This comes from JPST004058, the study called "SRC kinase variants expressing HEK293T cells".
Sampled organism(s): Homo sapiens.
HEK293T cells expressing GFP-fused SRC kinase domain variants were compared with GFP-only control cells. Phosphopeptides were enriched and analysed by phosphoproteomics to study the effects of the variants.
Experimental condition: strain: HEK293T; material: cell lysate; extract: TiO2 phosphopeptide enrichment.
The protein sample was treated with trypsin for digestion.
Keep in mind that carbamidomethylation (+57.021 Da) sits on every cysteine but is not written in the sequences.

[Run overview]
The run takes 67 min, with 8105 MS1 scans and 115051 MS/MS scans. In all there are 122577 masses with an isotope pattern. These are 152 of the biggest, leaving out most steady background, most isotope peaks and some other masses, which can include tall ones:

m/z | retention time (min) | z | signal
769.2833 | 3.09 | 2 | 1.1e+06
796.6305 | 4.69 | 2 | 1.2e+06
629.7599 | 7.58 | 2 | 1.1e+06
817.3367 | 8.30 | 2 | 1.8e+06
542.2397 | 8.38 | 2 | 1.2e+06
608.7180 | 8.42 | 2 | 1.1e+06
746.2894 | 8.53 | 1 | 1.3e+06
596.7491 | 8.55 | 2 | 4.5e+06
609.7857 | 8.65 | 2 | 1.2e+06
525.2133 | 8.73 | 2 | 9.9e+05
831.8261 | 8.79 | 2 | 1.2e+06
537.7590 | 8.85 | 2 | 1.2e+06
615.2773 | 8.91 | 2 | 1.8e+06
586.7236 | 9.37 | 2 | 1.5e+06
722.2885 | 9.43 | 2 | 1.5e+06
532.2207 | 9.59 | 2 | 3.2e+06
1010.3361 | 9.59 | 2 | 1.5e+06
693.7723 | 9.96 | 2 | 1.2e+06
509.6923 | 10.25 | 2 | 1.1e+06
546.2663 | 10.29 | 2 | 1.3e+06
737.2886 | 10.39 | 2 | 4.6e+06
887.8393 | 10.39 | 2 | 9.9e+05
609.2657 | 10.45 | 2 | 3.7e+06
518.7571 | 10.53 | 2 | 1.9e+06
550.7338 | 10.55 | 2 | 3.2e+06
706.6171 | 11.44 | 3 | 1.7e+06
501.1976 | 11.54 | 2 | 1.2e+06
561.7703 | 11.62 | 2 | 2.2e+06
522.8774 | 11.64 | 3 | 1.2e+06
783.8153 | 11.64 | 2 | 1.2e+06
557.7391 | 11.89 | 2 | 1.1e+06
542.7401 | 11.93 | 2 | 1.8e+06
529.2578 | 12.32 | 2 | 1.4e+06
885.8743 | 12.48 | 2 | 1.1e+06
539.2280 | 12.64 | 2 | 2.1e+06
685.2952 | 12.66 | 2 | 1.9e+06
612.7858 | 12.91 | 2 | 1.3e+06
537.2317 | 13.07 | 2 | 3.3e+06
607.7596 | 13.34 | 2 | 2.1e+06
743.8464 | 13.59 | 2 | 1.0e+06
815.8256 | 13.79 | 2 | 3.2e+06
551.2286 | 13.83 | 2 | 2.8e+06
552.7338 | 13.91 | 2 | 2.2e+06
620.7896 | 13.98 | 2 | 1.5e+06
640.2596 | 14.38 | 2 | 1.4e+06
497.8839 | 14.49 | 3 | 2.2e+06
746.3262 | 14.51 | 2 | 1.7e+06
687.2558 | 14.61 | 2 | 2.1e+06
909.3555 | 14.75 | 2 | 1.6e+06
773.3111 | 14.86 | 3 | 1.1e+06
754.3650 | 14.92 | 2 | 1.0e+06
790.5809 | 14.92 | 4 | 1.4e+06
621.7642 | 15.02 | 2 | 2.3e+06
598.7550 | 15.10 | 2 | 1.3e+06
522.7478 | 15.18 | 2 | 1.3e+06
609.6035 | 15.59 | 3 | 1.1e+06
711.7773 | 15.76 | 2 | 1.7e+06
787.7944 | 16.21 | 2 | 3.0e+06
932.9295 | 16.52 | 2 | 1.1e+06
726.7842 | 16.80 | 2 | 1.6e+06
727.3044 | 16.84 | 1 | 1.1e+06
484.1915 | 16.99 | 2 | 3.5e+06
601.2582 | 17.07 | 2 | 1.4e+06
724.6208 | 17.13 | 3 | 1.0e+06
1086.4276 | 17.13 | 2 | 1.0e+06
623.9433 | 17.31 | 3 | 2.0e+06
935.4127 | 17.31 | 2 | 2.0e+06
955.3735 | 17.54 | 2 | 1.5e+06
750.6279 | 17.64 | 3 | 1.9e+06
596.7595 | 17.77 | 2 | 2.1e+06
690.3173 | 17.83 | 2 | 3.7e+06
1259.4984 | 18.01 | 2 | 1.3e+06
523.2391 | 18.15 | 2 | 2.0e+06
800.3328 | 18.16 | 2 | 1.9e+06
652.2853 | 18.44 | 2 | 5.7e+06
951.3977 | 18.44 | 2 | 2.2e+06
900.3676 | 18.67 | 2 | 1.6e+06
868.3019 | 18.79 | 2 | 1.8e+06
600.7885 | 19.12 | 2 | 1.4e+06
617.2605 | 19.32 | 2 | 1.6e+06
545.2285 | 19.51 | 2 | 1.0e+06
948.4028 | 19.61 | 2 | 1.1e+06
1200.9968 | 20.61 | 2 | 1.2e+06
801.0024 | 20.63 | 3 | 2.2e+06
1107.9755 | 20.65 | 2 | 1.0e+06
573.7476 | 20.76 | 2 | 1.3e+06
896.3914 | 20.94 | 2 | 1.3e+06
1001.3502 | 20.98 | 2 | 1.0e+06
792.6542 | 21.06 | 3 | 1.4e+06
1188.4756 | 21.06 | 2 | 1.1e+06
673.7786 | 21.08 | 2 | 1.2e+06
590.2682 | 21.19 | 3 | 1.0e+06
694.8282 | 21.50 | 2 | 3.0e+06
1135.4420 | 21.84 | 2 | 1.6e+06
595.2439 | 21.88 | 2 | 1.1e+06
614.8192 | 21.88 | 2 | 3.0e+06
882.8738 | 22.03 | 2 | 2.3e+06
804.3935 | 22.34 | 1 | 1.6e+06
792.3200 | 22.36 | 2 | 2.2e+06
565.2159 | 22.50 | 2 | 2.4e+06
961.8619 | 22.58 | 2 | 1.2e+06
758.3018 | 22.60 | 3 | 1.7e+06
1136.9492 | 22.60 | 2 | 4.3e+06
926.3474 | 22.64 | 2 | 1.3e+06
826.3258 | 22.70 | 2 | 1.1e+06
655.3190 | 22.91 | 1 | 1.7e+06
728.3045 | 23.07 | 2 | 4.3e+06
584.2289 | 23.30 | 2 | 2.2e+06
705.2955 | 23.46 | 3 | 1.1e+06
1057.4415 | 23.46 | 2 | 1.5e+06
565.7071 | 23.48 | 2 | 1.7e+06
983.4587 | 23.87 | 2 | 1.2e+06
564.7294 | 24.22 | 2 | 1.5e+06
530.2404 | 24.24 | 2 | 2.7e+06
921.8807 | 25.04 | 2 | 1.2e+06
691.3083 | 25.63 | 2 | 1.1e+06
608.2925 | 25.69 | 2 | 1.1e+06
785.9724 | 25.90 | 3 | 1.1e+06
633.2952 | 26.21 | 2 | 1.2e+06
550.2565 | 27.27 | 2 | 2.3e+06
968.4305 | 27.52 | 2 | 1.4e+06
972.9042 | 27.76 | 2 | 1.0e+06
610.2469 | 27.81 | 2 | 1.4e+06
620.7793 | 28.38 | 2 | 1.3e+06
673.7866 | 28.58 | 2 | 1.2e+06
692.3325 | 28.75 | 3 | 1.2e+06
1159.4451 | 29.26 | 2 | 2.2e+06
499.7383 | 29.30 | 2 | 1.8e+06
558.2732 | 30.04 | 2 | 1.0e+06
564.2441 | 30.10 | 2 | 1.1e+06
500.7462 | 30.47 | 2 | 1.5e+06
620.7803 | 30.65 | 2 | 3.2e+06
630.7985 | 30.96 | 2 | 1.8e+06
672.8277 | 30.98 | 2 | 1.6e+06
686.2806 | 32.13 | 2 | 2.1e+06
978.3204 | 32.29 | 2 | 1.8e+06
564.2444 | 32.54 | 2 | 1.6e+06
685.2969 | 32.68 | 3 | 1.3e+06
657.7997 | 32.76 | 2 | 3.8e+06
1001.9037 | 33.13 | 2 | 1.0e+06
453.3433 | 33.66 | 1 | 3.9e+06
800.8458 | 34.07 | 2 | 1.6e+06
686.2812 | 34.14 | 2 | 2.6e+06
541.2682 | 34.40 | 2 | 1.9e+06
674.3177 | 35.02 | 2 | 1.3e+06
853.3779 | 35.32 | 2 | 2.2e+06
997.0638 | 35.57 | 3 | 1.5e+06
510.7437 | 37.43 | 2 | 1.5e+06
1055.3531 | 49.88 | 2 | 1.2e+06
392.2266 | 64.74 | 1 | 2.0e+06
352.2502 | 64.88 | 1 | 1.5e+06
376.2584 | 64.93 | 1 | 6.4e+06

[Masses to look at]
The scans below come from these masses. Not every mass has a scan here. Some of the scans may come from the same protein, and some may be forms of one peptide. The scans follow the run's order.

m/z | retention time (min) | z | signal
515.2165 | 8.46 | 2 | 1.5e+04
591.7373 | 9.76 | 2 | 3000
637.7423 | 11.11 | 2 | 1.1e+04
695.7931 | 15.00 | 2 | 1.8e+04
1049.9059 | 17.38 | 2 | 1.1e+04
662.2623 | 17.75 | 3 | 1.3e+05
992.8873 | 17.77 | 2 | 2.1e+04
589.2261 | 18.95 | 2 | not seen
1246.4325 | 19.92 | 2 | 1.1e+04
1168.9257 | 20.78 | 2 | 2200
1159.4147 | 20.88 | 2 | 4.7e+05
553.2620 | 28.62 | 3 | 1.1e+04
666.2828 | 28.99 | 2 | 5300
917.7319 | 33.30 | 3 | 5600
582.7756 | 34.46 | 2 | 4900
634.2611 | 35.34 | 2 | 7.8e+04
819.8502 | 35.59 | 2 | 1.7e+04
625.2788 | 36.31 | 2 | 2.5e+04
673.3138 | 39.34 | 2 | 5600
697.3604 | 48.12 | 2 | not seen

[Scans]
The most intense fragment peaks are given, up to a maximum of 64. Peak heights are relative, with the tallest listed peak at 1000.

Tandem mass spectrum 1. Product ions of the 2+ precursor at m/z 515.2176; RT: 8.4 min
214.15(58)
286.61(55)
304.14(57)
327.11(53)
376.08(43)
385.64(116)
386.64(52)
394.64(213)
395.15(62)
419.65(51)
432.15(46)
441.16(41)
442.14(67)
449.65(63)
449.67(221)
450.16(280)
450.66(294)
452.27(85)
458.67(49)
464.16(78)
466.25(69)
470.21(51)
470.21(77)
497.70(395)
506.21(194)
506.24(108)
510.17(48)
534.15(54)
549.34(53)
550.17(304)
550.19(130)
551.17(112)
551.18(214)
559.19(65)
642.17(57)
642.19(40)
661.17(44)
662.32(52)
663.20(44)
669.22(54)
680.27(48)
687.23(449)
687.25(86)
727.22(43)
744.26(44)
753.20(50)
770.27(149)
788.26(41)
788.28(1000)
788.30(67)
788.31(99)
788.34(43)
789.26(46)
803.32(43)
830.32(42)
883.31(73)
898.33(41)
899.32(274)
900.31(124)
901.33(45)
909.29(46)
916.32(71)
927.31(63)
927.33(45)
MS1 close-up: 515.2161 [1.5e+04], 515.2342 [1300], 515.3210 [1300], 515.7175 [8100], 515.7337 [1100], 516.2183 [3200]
Interpreted peaks: 550.17 y3; 687.23 y4; 788.28 y5; 394.64 y5^2; 458.67 y6^2; 883.31 b6; 669.22 y4-H2O; 770.27 y5-H2O; 385.64 y5-H2O^2; 898.33 y6-H2O; 899.32 y6-NH3; 449.67 y6-H2O^2; 450.16 y6-NH3^2; 214.15 a2; 506.21 p-H2O^2; 450.66 y6-NH3^2 M+1
Candidate peptides:
  LQTHCY(+79.97)K [99%]
From: Non-structural maintenance of chromosomes element 1 homolog (NSMCE1, Q8WV22)

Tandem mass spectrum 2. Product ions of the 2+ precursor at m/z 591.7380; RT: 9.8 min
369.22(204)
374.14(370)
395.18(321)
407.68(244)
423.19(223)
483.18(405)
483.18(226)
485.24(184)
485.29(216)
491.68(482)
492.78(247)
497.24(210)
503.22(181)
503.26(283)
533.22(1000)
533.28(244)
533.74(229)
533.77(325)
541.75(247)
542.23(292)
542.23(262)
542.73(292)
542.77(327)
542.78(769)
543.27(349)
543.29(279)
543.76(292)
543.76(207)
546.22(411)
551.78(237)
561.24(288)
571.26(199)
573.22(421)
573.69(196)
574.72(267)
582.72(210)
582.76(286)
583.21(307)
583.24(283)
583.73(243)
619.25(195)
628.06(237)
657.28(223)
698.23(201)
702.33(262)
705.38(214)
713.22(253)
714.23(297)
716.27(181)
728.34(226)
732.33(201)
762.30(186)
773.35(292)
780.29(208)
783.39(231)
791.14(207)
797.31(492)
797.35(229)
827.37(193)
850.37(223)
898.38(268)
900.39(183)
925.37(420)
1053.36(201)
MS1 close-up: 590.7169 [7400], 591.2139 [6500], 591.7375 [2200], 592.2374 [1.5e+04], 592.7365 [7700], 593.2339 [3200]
Interpreted peaks: 583.21 y5; 797.31 y7; 925.37 y8; 657.28 b6; 485.24 y5-H3PO4; 780.29 y7-NH3; 483.18 b4-H2O; 583.24 b5-NH3
Candidate peptides:
  EQQDVGS(+79.97)PDK [90%]
From: Serine/threonine-protein kinase WNK2 (WNK2, Q9Y3S1)

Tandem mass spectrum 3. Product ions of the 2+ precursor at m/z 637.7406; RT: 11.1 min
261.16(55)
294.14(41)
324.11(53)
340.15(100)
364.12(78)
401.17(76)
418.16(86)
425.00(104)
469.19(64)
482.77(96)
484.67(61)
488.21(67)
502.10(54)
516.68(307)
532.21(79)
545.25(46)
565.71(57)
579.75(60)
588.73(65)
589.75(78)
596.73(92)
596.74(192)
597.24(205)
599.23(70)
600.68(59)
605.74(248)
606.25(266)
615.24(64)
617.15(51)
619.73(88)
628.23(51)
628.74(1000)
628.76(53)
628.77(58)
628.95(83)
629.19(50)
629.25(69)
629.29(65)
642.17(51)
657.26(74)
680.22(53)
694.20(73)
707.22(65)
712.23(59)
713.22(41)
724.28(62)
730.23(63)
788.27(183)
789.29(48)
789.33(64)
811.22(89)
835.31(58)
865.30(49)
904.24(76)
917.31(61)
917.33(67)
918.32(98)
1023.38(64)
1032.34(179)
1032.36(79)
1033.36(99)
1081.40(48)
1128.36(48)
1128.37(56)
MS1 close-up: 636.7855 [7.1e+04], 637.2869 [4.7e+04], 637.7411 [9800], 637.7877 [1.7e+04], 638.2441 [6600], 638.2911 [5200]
Interpreted peaks: 261.16 y3; 545.25 y5; 788.27 y6; 917.31 y7; 1032.34 y8; 516.68 y8^2; 730.23 b5; 1128.37 b9; 724.28 y6-CH4SO; 484.67 y8-CH4SO^2; 340.15 b3-H2O; 469.19 b4-H2O; 712.23 b5-H2O; 605.74 p-CH4SO^2; 628.74 p-H2O^2; 606.25 p-CH4SO^2 M+1
Candidate peptides:
  ELDEY(+79.97)M(+15.99)HGGK [99%]
From: Phosphorylated adapter RNA export protein (PHAX, Q9H814)

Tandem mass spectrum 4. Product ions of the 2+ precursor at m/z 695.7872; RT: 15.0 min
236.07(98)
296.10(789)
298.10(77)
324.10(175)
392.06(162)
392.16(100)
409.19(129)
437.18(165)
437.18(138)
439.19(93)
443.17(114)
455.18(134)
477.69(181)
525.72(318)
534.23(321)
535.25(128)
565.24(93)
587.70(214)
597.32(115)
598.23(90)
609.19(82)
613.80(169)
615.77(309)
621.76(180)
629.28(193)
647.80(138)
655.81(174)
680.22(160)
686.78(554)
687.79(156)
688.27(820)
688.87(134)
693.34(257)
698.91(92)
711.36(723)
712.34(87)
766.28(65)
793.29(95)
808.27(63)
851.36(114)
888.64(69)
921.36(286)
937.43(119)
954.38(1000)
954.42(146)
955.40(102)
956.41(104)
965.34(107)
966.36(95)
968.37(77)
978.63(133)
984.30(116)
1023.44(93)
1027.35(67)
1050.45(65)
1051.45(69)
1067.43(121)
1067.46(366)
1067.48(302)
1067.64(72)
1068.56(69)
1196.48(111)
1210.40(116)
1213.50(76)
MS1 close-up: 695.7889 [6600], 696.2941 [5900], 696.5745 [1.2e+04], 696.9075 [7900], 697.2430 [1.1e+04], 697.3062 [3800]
Interpreted peaks: 597.32 y5; 711.36 y6; 954.38 y7; 477.69 y7^2; 1067.46 y8; 534.23 y8^2; 615.77 y9^2; 324.10 b2; 437.18 b3; 680.22 b4; 1050.45 y8-NH3; 525.72 y8-NH3^2; 1213.50 y9-NH3; 1027.35 b7-H2O; 296.10 a2; 409.19 a3; 686.78 p-H2O^2; 1051.45 y8-NH3 M+1
Candidate peptides:
  CYLY(+79.97)NNHQAK [99%]
From: N-alpha-acetyltransferase 35, NatC auxiliary subunit (NAA35, Q5VZE5)

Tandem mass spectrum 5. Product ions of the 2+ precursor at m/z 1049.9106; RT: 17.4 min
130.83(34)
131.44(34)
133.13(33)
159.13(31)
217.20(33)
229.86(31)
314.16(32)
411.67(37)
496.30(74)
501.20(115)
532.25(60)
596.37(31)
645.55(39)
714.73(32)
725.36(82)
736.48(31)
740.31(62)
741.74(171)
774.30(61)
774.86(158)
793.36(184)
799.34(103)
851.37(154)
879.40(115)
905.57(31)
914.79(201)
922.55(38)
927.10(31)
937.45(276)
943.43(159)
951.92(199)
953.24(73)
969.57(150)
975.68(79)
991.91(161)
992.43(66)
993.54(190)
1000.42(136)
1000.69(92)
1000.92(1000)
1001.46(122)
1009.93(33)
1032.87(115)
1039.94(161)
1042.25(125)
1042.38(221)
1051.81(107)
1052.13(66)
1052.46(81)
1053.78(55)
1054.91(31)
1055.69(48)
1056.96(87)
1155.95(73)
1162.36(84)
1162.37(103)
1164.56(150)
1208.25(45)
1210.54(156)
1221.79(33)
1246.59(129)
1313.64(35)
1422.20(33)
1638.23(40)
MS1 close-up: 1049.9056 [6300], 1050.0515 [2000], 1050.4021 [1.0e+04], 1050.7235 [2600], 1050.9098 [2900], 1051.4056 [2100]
Interpreted peaks: 496.30 y4; 725.36 y6; 937.45 y8; 1162.37 b9; 1246.59 y11-H3PO4; 1000.92 p-H3PO4^2
Candidate peptides:
  S(+79.97)SSPCRT(+79.97)PEPDNDAHLR [40%]
  SSS(+79.97)PCRT(+79.97)PEPDNDAHLR [20%]
  SS(+79.97)SPCRT(+79.97)PEPDNDAHLR [15%]
  S(+79.97)SS(+79.97)PCRTPEPDNDAHLR [10%]
The site of the modification is ambiguous.
From: Ubiquitin carboxyl-terminal hydrolase 20 (USP20, Q9Y2K6), if the peptide is right

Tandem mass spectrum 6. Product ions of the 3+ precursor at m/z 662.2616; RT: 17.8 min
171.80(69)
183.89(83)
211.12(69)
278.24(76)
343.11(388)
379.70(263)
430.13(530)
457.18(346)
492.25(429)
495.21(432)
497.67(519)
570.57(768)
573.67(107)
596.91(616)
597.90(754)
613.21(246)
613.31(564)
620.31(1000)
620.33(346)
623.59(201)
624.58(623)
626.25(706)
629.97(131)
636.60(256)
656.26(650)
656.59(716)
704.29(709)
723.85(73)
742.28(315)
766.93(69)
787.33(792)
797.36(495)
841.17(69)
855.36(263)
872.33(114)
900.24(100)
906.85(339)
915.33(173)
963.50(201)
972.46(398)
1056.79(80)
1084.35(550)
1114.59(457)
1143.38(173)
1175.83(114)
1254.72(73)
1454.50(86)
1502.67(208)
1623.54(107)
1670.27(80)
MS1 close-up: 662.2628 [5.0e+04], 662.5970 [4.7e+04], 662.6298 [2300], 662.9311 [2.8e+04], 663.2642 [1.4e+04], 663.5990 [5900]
Interpreted peaks: 492.25 y4; 620.31 y5; 972.46 y9; 855.36 y14^2; 570.57 y14^3; 1084.35 b8; 656.26 p-H2O^3; 656.59 p-NH3^3; 495.21 int HEEV
Candidate peptides:
  DCHEEVY(+79.97)AGSHQYPGR [90%]
From: Golgi resident protein GCP60 (ACBD3, Q9H3P7)

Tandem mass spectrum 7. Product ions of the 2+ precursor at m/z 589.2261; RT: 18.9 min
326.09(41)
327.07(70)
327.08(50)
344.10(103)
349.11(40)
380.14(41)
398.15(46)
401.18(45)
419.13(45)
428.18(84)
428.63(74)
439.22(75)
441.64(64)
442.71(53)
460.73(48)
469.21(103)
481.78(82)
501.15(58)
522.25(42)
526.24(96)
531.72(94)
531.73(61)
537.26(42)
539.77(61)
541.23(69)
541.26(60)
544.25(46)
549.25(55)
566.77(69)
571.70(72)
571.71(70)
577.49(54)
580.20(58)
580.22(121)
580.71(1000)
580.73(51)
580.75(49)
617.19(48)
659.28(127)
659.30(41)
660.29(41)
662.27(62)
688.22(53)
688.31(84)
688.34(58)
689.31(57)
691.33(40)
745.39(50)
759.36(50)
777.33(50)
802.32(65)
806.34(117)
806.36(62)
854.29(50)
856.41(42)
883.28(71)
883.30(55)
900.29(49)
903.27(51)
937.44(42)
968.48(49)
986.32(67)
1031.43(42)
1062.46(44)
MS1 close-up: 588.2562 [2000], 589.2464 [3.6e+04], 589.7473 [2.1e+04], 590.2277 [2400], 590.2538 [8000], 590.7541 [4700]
Interpreted peaks: 544.25 y4; 659.28 y5; 806.34 y6; 900.29 b6; 526.24 y4-H2O; 501.15 b3-H2O; 883.28 b6-NH3; 441.64 b6-H2O^2; 344.10 a2; 580.22 p-H2O^2; 580.71 p-NH3^2; 380.14 int EHM-H2O; 398.15 int EHM
Candidate peptides:
  QY(+79.97)FDEHMK [99%]
From: Zinc finger protein 652 (ZNF652, Q9Y2D9) (or a close relative)

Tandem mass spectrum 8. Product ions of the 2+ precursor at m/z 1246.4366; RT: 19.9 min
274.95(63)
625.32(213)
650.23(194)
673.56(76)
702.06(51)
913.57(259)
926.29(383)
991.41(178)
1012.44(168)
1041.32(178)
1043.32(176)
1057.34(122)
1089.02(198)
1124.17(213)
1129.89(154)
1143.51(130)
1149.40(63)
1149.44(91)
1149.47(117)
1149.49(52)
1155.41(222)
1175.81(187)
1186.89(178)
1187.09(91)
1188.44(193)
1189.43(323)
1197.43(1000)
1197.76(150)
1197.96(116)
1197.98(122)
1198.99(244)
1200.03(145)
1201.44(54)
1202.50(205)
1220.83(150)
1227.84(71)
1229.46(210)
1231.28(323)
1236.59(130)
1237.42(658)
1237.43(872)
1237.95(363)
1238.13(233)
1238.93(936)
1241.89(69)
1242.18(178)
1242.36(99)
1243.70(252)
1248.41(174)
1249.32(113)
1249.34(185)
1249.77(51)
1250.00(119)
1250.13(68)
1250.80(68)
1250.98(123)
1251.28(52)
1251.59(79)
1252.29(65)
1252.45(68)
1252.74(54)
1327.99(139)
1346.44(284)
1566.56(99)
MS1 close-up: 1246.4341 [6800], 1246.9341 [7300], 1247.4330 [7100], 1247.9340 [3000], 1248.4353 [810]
Interpreted peaks: 625.32 y5; 1012.44 y8; 1566.56 y12; 926.29 b7; 1041.32 b8; 1197.43 p-H3PO4^2; 1237.43 p-H2O^2
Candidate peptides:
  EDRENS(+79.97)DDT(+79.97)EEEEEEVSYK [40%]
  EDRENS(+79.97)DDTEEEEEEVSY(+79.97)K [10%]
The site of the modification is ambiguous.
From: Zinc finger protein 652 (ZNF652, Q9Y2D9), if the peptide is right

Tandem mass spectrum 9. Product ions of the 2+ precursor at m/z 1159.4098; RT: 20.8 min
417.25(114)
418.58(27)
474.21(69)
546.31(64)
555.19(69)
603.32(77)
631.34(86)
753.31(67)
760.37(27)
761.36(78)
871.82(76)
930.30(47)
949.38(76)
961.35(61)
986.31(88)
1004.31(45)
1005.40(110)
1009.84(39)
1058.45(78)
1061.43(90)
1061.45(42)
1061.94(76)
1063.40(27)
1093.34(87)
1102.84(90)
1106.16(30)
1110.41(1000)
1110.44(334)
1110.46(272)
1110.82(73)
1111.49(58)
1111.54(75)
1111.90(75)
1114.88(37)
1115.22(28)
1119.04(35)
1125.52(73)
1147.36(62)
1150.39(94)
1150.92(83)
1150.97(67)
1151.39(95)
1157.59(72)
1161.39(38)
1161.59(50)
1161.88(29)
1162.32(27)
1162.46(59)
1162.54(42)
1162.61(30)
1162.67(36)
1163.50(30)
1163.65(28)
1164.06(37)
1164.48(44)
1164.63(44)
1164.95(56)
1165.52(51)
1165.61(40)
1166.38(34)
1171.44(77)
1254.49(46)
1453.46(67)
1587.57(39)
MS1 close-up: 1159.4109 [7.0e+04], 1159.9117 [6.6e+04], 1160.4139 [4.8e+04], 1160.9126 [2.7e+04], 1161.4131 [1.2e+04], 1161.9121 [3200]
Interpreted peaks: none made
Candidate peptides: none found

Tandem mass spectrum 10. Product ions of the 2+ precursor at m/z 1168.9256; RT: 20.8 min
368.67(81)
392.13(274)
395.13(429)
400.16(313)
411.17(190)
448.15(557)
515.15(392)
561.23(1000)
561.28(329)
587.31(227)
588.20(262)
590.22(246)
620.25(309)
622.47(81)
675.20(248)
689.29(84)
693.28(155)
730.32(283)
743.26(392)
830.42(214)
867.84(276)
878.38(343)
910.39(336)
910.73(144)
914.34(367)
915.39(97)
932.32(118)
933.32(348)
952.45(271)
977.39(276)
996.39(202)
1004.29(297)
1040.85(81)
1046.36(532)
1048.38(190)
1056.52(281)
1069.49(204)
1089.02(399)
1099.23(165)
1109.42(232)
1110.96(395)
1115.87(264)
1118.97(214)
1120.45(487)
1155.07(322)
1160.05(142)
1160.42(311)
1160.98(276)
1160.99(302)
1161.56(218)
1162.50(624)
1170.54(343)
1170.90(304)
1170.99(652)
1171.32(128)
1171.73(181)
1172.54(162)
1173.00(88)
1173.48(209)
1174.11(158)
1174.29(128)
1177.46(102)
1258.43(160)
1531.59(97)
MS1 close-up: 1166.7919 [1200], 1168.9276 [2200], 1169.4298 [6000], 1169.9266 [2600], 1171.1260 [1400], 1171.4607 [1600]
Interpreted peaks: 689.29 b7; 932.32 b8; 1046.36 b9; 1258.43 b11; 400.16 b4-H2O; 1160.42 p-NH3^2
Candidate peptides:
  ASVCAEAY(+79.97)NPDEEEDDAESR [25%]
From: cAMP-dependent protein kinase type II-beta regulatory subunit (PRKAR2B, P31323), if the peptide is right

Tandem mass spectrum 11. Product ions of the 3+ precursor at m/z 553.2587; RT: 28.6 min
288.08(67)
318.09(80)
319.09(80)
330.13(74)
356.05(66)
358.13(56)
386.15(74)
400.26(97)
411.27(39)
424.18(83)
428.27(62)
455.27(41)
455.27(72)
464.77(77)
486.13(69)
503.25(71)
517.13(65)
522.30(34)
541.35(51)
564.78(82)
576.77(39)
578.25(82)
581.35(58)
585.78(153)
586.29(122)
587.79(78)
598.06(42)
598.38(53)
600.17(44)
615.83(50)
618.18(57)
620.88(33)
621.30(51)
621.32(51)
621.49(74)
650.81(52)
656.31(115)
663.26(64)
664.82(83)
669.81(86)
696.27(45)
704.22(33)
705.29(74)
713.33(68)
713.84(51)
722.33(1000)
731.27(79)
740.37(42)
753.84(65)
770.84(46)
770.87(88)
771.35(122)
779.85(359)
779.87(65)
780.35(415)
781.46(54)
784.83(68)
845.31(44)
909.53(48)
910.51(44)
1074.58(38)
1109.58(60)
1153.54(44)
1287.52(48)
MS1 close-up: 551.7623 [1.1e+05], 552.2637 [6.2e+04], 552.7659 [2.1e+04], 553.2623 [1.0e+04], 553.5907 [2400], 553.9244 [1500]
Interpreted peaks: 428.27 y3; 541.35 y4; 598.38 y5; 585.78 y9^2; 621.30 y10^2; 664.82 y11^2; 722.33 y12^2; 779.85 y13^2; 330.13 b3; 581.35 y5-NH3; 781.46 y7-NH3; 909.53 y8-H2O; 910.51 y8-NH3; 455.27 y8-H2O^2; 1153.54 y9-NH3; 576.77 y9-H2O^2; 656.31 y11-NH3^2; 713.33 y12-H2O^2; 770.84 y13-H2O^2; 318.09 int DDS; 517.13 int DSAY(+79.97); 780.35 y13^2 M+1
Candidate peptides:
  VDDSAY(+79.97)ESLGLRPR [99%]
From: Calpain-15 (CAPN15, O75808)

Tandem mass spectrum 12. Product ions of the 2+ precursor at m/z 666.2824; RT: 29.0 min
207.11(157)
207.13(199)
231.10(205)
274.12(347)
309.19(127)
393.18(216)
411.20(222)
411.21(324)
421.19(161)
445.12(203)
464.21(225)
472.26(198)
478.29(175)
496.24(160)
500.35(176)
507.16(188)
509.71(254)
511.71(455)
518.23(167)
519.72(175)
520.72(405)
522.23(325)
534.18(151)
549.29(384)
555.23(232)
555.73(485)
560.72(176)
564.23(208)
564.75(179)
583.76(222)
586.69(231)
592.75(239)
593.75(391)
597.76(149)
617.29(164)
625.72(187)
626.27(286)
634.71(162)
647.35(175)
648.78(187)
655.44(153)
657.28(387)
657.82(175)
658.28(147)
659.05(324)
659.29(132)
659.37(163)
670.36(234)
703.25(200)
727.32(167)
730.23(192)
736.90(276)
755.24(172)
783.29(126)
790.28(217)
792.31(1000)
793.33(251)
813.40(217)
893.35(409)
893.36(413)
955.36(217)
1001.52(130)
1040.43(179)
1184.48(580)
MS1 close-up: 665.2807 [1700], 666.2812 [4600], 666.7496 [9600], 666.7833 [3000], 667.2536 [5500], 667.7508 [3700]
Interpreted peaks: 549.29 y5; 792.31 y6; 893.36 y7; 1040.43 y8; 520.72 y8^2; 564.23 y9^2; 1184.48 y10; 592.75 y10^2; 955.36 b8; 511.71 y8-H2O^2; 555.23 y9-H2O^2; 555.73 y9-NH3^2; 274.12 b3-H2O; 421.19 b4-H2O; 522.23 b5-H2O; 617.29 p-H3PO4^2; 657.28 p-H2O^2
Candidate peptides:
  FGSFTY(+79.97)ATTEK [99%]
From: Anaphase-promoting complex subunit 4 (ANAPC4, Q9UJX5)

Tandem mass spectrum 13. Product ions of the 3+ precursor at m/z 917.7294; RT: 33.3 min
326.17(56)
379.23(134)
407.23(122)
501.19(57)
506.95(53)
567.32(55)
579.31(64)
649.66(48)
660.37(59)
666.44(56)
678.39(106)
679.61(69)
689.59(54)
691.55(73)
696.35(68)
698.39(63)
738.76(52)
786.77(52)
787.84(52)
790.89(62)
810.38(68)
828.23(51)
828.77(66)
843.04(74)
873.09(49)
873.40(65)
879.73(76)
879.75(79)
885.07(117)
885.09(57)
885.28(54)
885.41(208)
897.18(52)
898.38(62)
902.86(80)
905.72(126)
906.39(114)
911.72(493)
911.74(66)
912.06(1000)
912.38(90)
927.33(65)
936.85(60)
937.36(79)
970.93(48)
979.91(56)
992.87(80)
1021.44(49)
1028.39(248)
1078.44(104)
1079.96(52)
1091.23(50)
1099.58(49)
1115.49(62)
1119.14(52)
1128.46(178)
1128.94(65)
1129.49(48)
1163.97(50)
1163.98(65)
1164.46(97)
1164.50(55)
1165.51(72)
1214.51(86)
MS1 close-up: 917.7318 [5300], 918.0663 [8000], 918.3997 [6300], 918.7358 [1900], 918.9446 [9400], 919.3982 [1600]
Interpreted peaks: 992.87 y16^2; 1028.39 y17^2; 1128.46 y19^2; 1163.98 y20^2; 326.17 b3; 927.33 y15-H2O^2; 407.23 b4-H2O; 579.31 b6-H2O; 678.39 b7-H2O; 660.37 b13-H2O^2; 885.07 p-H3PO4^3; 911.72 p-H2O^3; 912.06 p-NH3^3; 885.41 p-H3PO4^3 M+1
Candidate peptides:
  EPVVATVALTEARDSDS(+79.97)S(+79.97)DTDEKR [15%]
  EPVVATVALTEARDS(+79.97)DSS(+79.97)DTDEKR [15%]
  EPVVATVALTEARDS(+79.97)DS(+79.97)SDTDEKR [5%]
  EPVVATVALTEARDSDSS(+79.97)DT(+79.97)DEKR [5%]
The site of the modification is ambiguous.
From: Ubiquitin carboxyl-terminal hydrolase 20 (USP20, Q9Y2K6), if the peptide is right

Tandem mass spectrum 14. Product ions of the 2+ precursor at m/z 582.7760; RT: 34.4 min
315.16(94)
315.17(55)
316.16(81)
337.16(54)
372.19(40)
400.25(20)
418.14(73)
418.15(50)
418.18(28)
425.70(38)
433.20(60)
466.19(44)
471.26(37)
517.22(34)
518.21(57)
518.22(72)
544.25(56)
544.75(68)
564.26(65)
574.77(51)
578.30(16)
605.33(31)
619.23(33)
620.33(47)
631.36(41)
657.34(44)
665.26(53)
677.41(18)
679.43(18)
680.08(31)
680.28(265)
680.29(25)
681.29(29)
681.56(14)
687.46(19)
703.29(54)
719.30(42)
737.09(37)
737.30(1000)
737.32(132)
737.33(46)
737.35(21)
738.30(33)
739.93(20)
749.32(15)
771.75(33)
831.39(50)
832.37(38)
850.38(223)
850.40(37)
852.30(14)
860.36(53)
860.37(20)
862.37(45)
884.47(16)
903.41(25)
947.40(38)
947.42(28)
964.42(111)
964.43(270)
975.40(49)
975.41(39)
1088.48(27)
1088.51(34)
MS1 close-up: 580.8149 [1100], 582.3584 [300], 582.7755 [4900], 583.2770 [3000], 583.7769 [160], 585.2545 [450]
Interpreted peaks: 418.15 y2; 517.22 y3; 680.28 y4; 737.30 y5; 850.38 y6; 425.70 y6^2; 964.43 y7; 315.17 b3; 947.40 y7-NH3
Candidate peptides:
  SLNLGYVY(+79.97)R [98%]
From: Protein Mis18-alpha (MIS18A, Q9NYP9)

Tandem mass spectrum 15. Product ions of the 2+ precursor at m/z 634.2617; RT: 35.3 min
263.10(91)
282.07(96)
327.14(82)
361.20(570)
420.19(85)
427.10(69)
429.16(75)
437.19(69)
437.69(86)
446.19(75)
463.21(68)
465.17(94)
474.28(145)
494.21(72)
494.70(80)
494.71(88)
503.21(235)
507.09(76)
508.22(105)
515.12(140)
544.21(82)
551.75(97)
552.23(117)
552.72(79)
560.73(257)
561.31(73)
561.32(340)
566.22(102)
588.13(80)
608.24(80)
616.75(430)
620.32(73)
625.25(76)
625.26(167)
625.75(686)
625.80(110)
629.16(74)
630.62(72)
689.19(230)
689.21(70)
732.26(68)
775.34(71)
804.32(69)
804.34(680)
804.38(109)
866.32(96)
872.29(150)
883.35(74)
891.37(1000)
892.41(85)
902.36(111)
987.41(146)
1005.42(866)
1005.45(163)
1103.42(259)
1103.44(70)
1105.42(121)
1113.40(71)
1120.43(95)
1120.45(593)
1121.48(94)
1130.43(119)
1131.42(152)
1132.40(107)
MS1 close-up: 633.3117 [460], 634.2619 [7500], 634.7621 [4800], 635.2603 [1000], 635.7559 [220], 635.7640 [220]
Interpreted peaks: 361.20 y2; 474.28 y3; 561.31 y4; 804.34 y5; 891.37 y6; 446.19 y6^2; 1005.42 y7; 503.21 y7^2; 1120.45 y8; 560.73 y8^2; 263.10 b2; 437.19 y6-H2O^2; 987.41 y7-H2O; 494.21 y7-H2O^2; 494.70 y7-NH3^2; 1103.42 y8-NH3; 689.19 b5-H2O; 625.25 p-H2O^2; 625.75 p-NH3^2; 494.71 y7-H2O^2 M+1
Candidate peptides:
  FDNSY(+79.97)SLWR [99%]
From: Golgi resident protein GCP60 (ACBD3, Q9H3P7)

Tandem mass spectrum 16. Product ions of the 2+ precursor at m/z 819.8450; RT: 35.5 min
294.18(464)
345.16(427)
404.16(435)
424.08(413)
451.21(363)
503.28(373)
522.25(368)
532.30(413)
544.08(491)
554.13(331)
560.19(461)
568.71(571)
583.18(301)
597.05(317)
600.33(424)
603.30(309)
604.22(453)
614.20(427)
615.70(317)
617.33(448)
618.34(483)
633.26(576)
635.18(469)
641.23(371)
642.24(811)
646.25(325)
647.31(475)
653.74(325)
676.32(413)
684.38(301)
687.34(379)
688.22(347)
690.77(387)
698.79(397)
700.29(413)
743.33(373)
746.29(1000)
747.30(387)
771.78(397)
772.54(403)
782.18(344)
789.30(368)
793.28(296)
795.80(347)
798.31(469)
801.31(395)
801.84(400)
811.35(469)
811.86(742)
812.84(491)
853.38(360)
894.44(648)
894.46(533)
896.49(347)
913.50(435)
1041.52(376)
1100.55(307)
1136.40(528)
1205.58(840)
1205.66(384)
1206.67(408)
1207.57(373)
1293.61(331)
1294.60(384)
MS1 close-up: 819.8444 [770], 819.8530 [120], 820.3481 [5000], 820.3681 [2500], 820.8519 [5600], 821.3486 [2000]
Interpreted peaks: 746.29 y5; 1136.40 y8; 568.71 y8^2; 642.24 y9^2; 698.79 y10^2; 503.28 b4; 560.19 y8-NH3^2
Candidate peptides:
  IELFCTEY(+79.97)QNNK [90%]
From: COMM domain-containing protein 3 (COMMD3, Q9UBI1)

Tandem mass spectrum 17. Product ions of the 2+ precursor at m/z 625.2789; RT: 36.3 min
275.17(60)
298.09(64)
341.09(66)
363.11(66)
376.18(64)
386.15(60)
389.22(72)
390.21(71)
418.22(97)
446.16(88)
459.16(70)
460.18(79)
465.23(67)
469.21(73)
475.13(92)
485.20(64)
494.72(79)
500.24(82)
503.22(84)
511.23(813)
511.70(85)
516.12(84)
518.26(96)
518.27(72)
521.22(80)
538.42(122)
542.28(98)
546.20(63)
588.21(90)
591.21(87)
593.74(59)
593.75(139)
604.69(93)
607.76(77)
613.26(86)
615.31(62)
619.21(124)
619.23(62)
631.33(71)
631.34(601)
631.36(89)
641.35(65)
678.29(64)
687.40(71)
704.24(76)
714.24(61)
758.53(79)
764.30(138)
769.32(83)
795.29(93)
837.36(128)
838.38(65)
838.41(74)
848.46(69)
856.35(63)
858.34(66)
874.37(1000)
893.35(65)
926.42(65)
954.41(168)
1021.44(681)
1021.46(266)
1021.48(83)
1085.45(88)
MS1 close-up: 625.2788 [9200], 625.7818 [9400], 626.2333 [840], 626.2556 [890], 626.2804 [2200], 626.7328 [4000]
Interpreted peaks: 275.17 y2; 389.22 y3; 518.26 y4; 631.34 y5; 874.37 y6; 1021.44 y7; 511.23 y7^2; 376.18 b3; 619.21 b4; 500.24 y4-H2O; 856.35 y6-H2O; 1085.45 b8-H2O
Candidate peptides:
  DIFY(+79.97)IENQK [99%]
From: Phosphorylated adapter RNA export protein (PHAX, Q9H814)

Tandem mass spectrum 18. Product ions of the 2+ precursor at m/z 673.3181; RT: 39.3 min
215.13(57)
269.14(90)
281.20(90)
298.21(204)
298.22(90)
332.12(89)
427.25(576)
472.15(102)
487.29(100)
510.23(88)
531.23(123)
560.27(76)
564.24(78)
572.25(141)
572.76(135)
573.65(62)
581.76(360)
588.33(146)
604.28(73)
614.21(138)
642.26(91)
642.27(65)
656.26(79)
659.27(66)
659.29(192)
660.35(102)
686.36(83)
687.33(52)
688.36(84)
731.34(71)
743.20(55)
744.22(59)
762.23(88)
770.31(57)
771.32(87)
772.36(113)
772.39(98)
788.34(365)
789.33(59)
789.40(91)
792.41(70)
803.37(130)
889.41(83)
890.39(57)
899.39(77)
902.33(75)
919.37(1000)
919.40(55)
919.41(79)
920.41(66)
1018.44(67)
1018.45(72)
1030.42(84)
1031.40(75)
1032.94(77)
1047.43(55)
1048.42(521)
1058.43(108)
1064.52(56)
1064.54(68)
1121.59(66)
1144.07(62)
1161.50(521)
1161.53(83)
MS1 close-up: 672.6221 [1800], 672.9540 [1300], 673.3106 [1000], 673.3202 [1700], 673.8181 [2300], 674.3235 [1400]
Interpreted peaks: 531.23 y3; 659.29 y4; 788.34 y5; 919.37 y6; 1048.42 y7; 1161.50 y8; 298.22 b3; 427.25 b4; 687.33 b6; 1058.43 b8; 642.26 y4-NH3; 771.32 y5-NH3; 902.33 y6-NH3; 1030.42 y7-H2O; 1031.40 y7-NH3; 572.25 y8-H2O^2
Candidate peptides:
  AILEMEQY(+79.97)IR [99%]
From: Non-structural maintenance of chromosomes element 1 homolog (NSMCE1, Q8WV22)

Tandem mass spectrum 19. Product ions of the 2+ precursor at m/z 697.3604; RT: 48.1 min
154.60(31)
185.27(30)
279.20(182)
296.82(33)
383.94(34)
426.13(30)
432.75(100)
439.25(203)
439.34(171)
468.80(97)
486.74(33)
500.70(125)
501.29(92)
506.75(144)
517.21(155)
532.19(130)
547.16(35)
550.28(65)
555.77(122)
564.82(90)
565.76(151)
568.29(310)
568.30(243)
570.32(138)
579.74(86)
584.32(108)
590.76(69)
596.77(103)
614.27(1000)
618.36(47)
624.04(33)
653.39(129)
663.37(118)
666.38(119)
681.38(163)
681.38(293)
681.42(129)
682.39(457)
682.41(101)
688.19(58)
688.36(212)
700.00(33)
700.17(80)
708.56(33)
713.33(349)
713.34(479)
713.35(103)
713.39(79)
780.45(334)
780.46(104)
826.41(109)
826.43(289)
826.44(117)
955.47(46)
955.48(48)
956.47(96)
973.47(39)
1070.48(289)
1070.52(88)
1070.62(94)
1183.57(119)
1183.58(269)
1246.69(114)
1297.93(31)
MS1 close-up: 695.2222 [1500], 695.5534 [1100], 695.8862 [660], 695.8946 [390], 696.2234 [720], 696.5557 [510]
Interpreted peaks: 517.21 y3; 614.27 y4; 713.34 y5; 826.43 y6; 955.47 y7; 1070.48 y8; 1183.58 y9; 439.25 b4; 568.30 b5; 681.38 b6; 780.45 b7; 550.28 b5-H2O; 663.37 b6-H2O; 653.39 a6; 688.36 p-H2O^2
Candidate peptides:
  PLLDEIVPVY(+79.97)R [99%]
From: Golgi resident protein GCP60 (ACBD3, Q9H3P7)

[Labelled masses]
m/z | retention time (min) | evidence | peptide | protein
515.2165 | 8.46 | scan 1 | LQTHCY(+79.97)K | NSMCE1
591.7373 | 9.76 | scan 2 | EQQDVGS(+79.97)PDK | WNK2
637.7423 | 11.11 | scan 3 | ELDEY(+79.97)M(+15.99)HGGK | PHAX
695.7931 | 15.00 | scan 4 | CYLY(+79.97)NNHQAK | NAA35
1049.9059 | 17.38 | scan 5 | S(+79.97)SSPCRT(+79.97)PEPDNDAHLR (only a guess) | USP20, if the peptide is right
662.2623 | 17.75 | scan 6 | DCHEEVY(+79.97)AGSHQYPGR | ACBD3
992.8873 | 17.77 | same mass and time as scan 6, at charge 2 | DCHEEVY(+79.97)AGSHQYPGR | ACBD3
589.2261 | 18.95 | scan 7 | QY(+79.97)FDEHMK | ZNF652 (or a close relative)
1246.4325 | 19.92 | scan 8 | EDRENS(+79.97)DDT(+79.97)EEEEEEVSYK (only a guess) | ZNF652, if the peptide is right
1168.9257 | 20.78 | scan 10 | ASVCAEAY(+79.97)NPDEEEDDAESR (only a guess) | PRKAR2B, if the peptide is right
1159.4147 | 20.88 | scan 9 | unlabelled | -
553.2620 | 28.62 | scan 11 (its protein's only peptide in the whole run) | VDDSAY(+79.97)ESLGLRPR | CAPN15 (rests on one peptide)
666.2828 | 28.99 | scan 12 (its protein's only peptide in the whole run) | FGSFTY(+79.97)ATTEK | ANAPC4 (rests on one peptide)
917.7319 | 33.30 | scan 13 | EPVVATVALTEARDSDS(+79.97)S(+79.97)DTDEKR (only a guess) | USP20, if the peptide is right
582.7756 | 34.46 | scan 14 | SLNLGYVY(+79.97)R | MIS18A
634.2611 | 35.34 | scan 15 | FDNSY(+79.97)SLWR | ACBD3
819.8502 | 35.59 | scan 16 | IELFCTEY(+79.97)QNNK | COMMD3
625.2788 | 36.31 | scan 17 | DIFY(+79.97)IENQK | PHAX
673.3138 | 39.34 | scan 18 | AILEMEQY(+79.97)IR | NSMCE1
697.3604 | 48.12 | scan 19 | PLLDEIVPVY(+79.97)R | ACBD3

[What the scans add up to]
- Scans 1 and 18: 2 peptides of Non-structural maintenance of chromosomes element 1 homolog (NSMCE1, Q8WV22). These scans cover residues 36-42 and 172-181 of its 266 residues.
- Scans 3 and 17: 2 peptides of Phosphorylated adapter RNA export protein (PHAX, Q9H814). These scans cover residues 174-183 and 306-314 of its 394 residues.
- Scans 6, 15 and 19: 3 peptides of Golgi resident protein GCP60 (ACBD3, Q9H3P7). These scans cover residues 474-484, 486-501 and 508-516 of its 528 residues.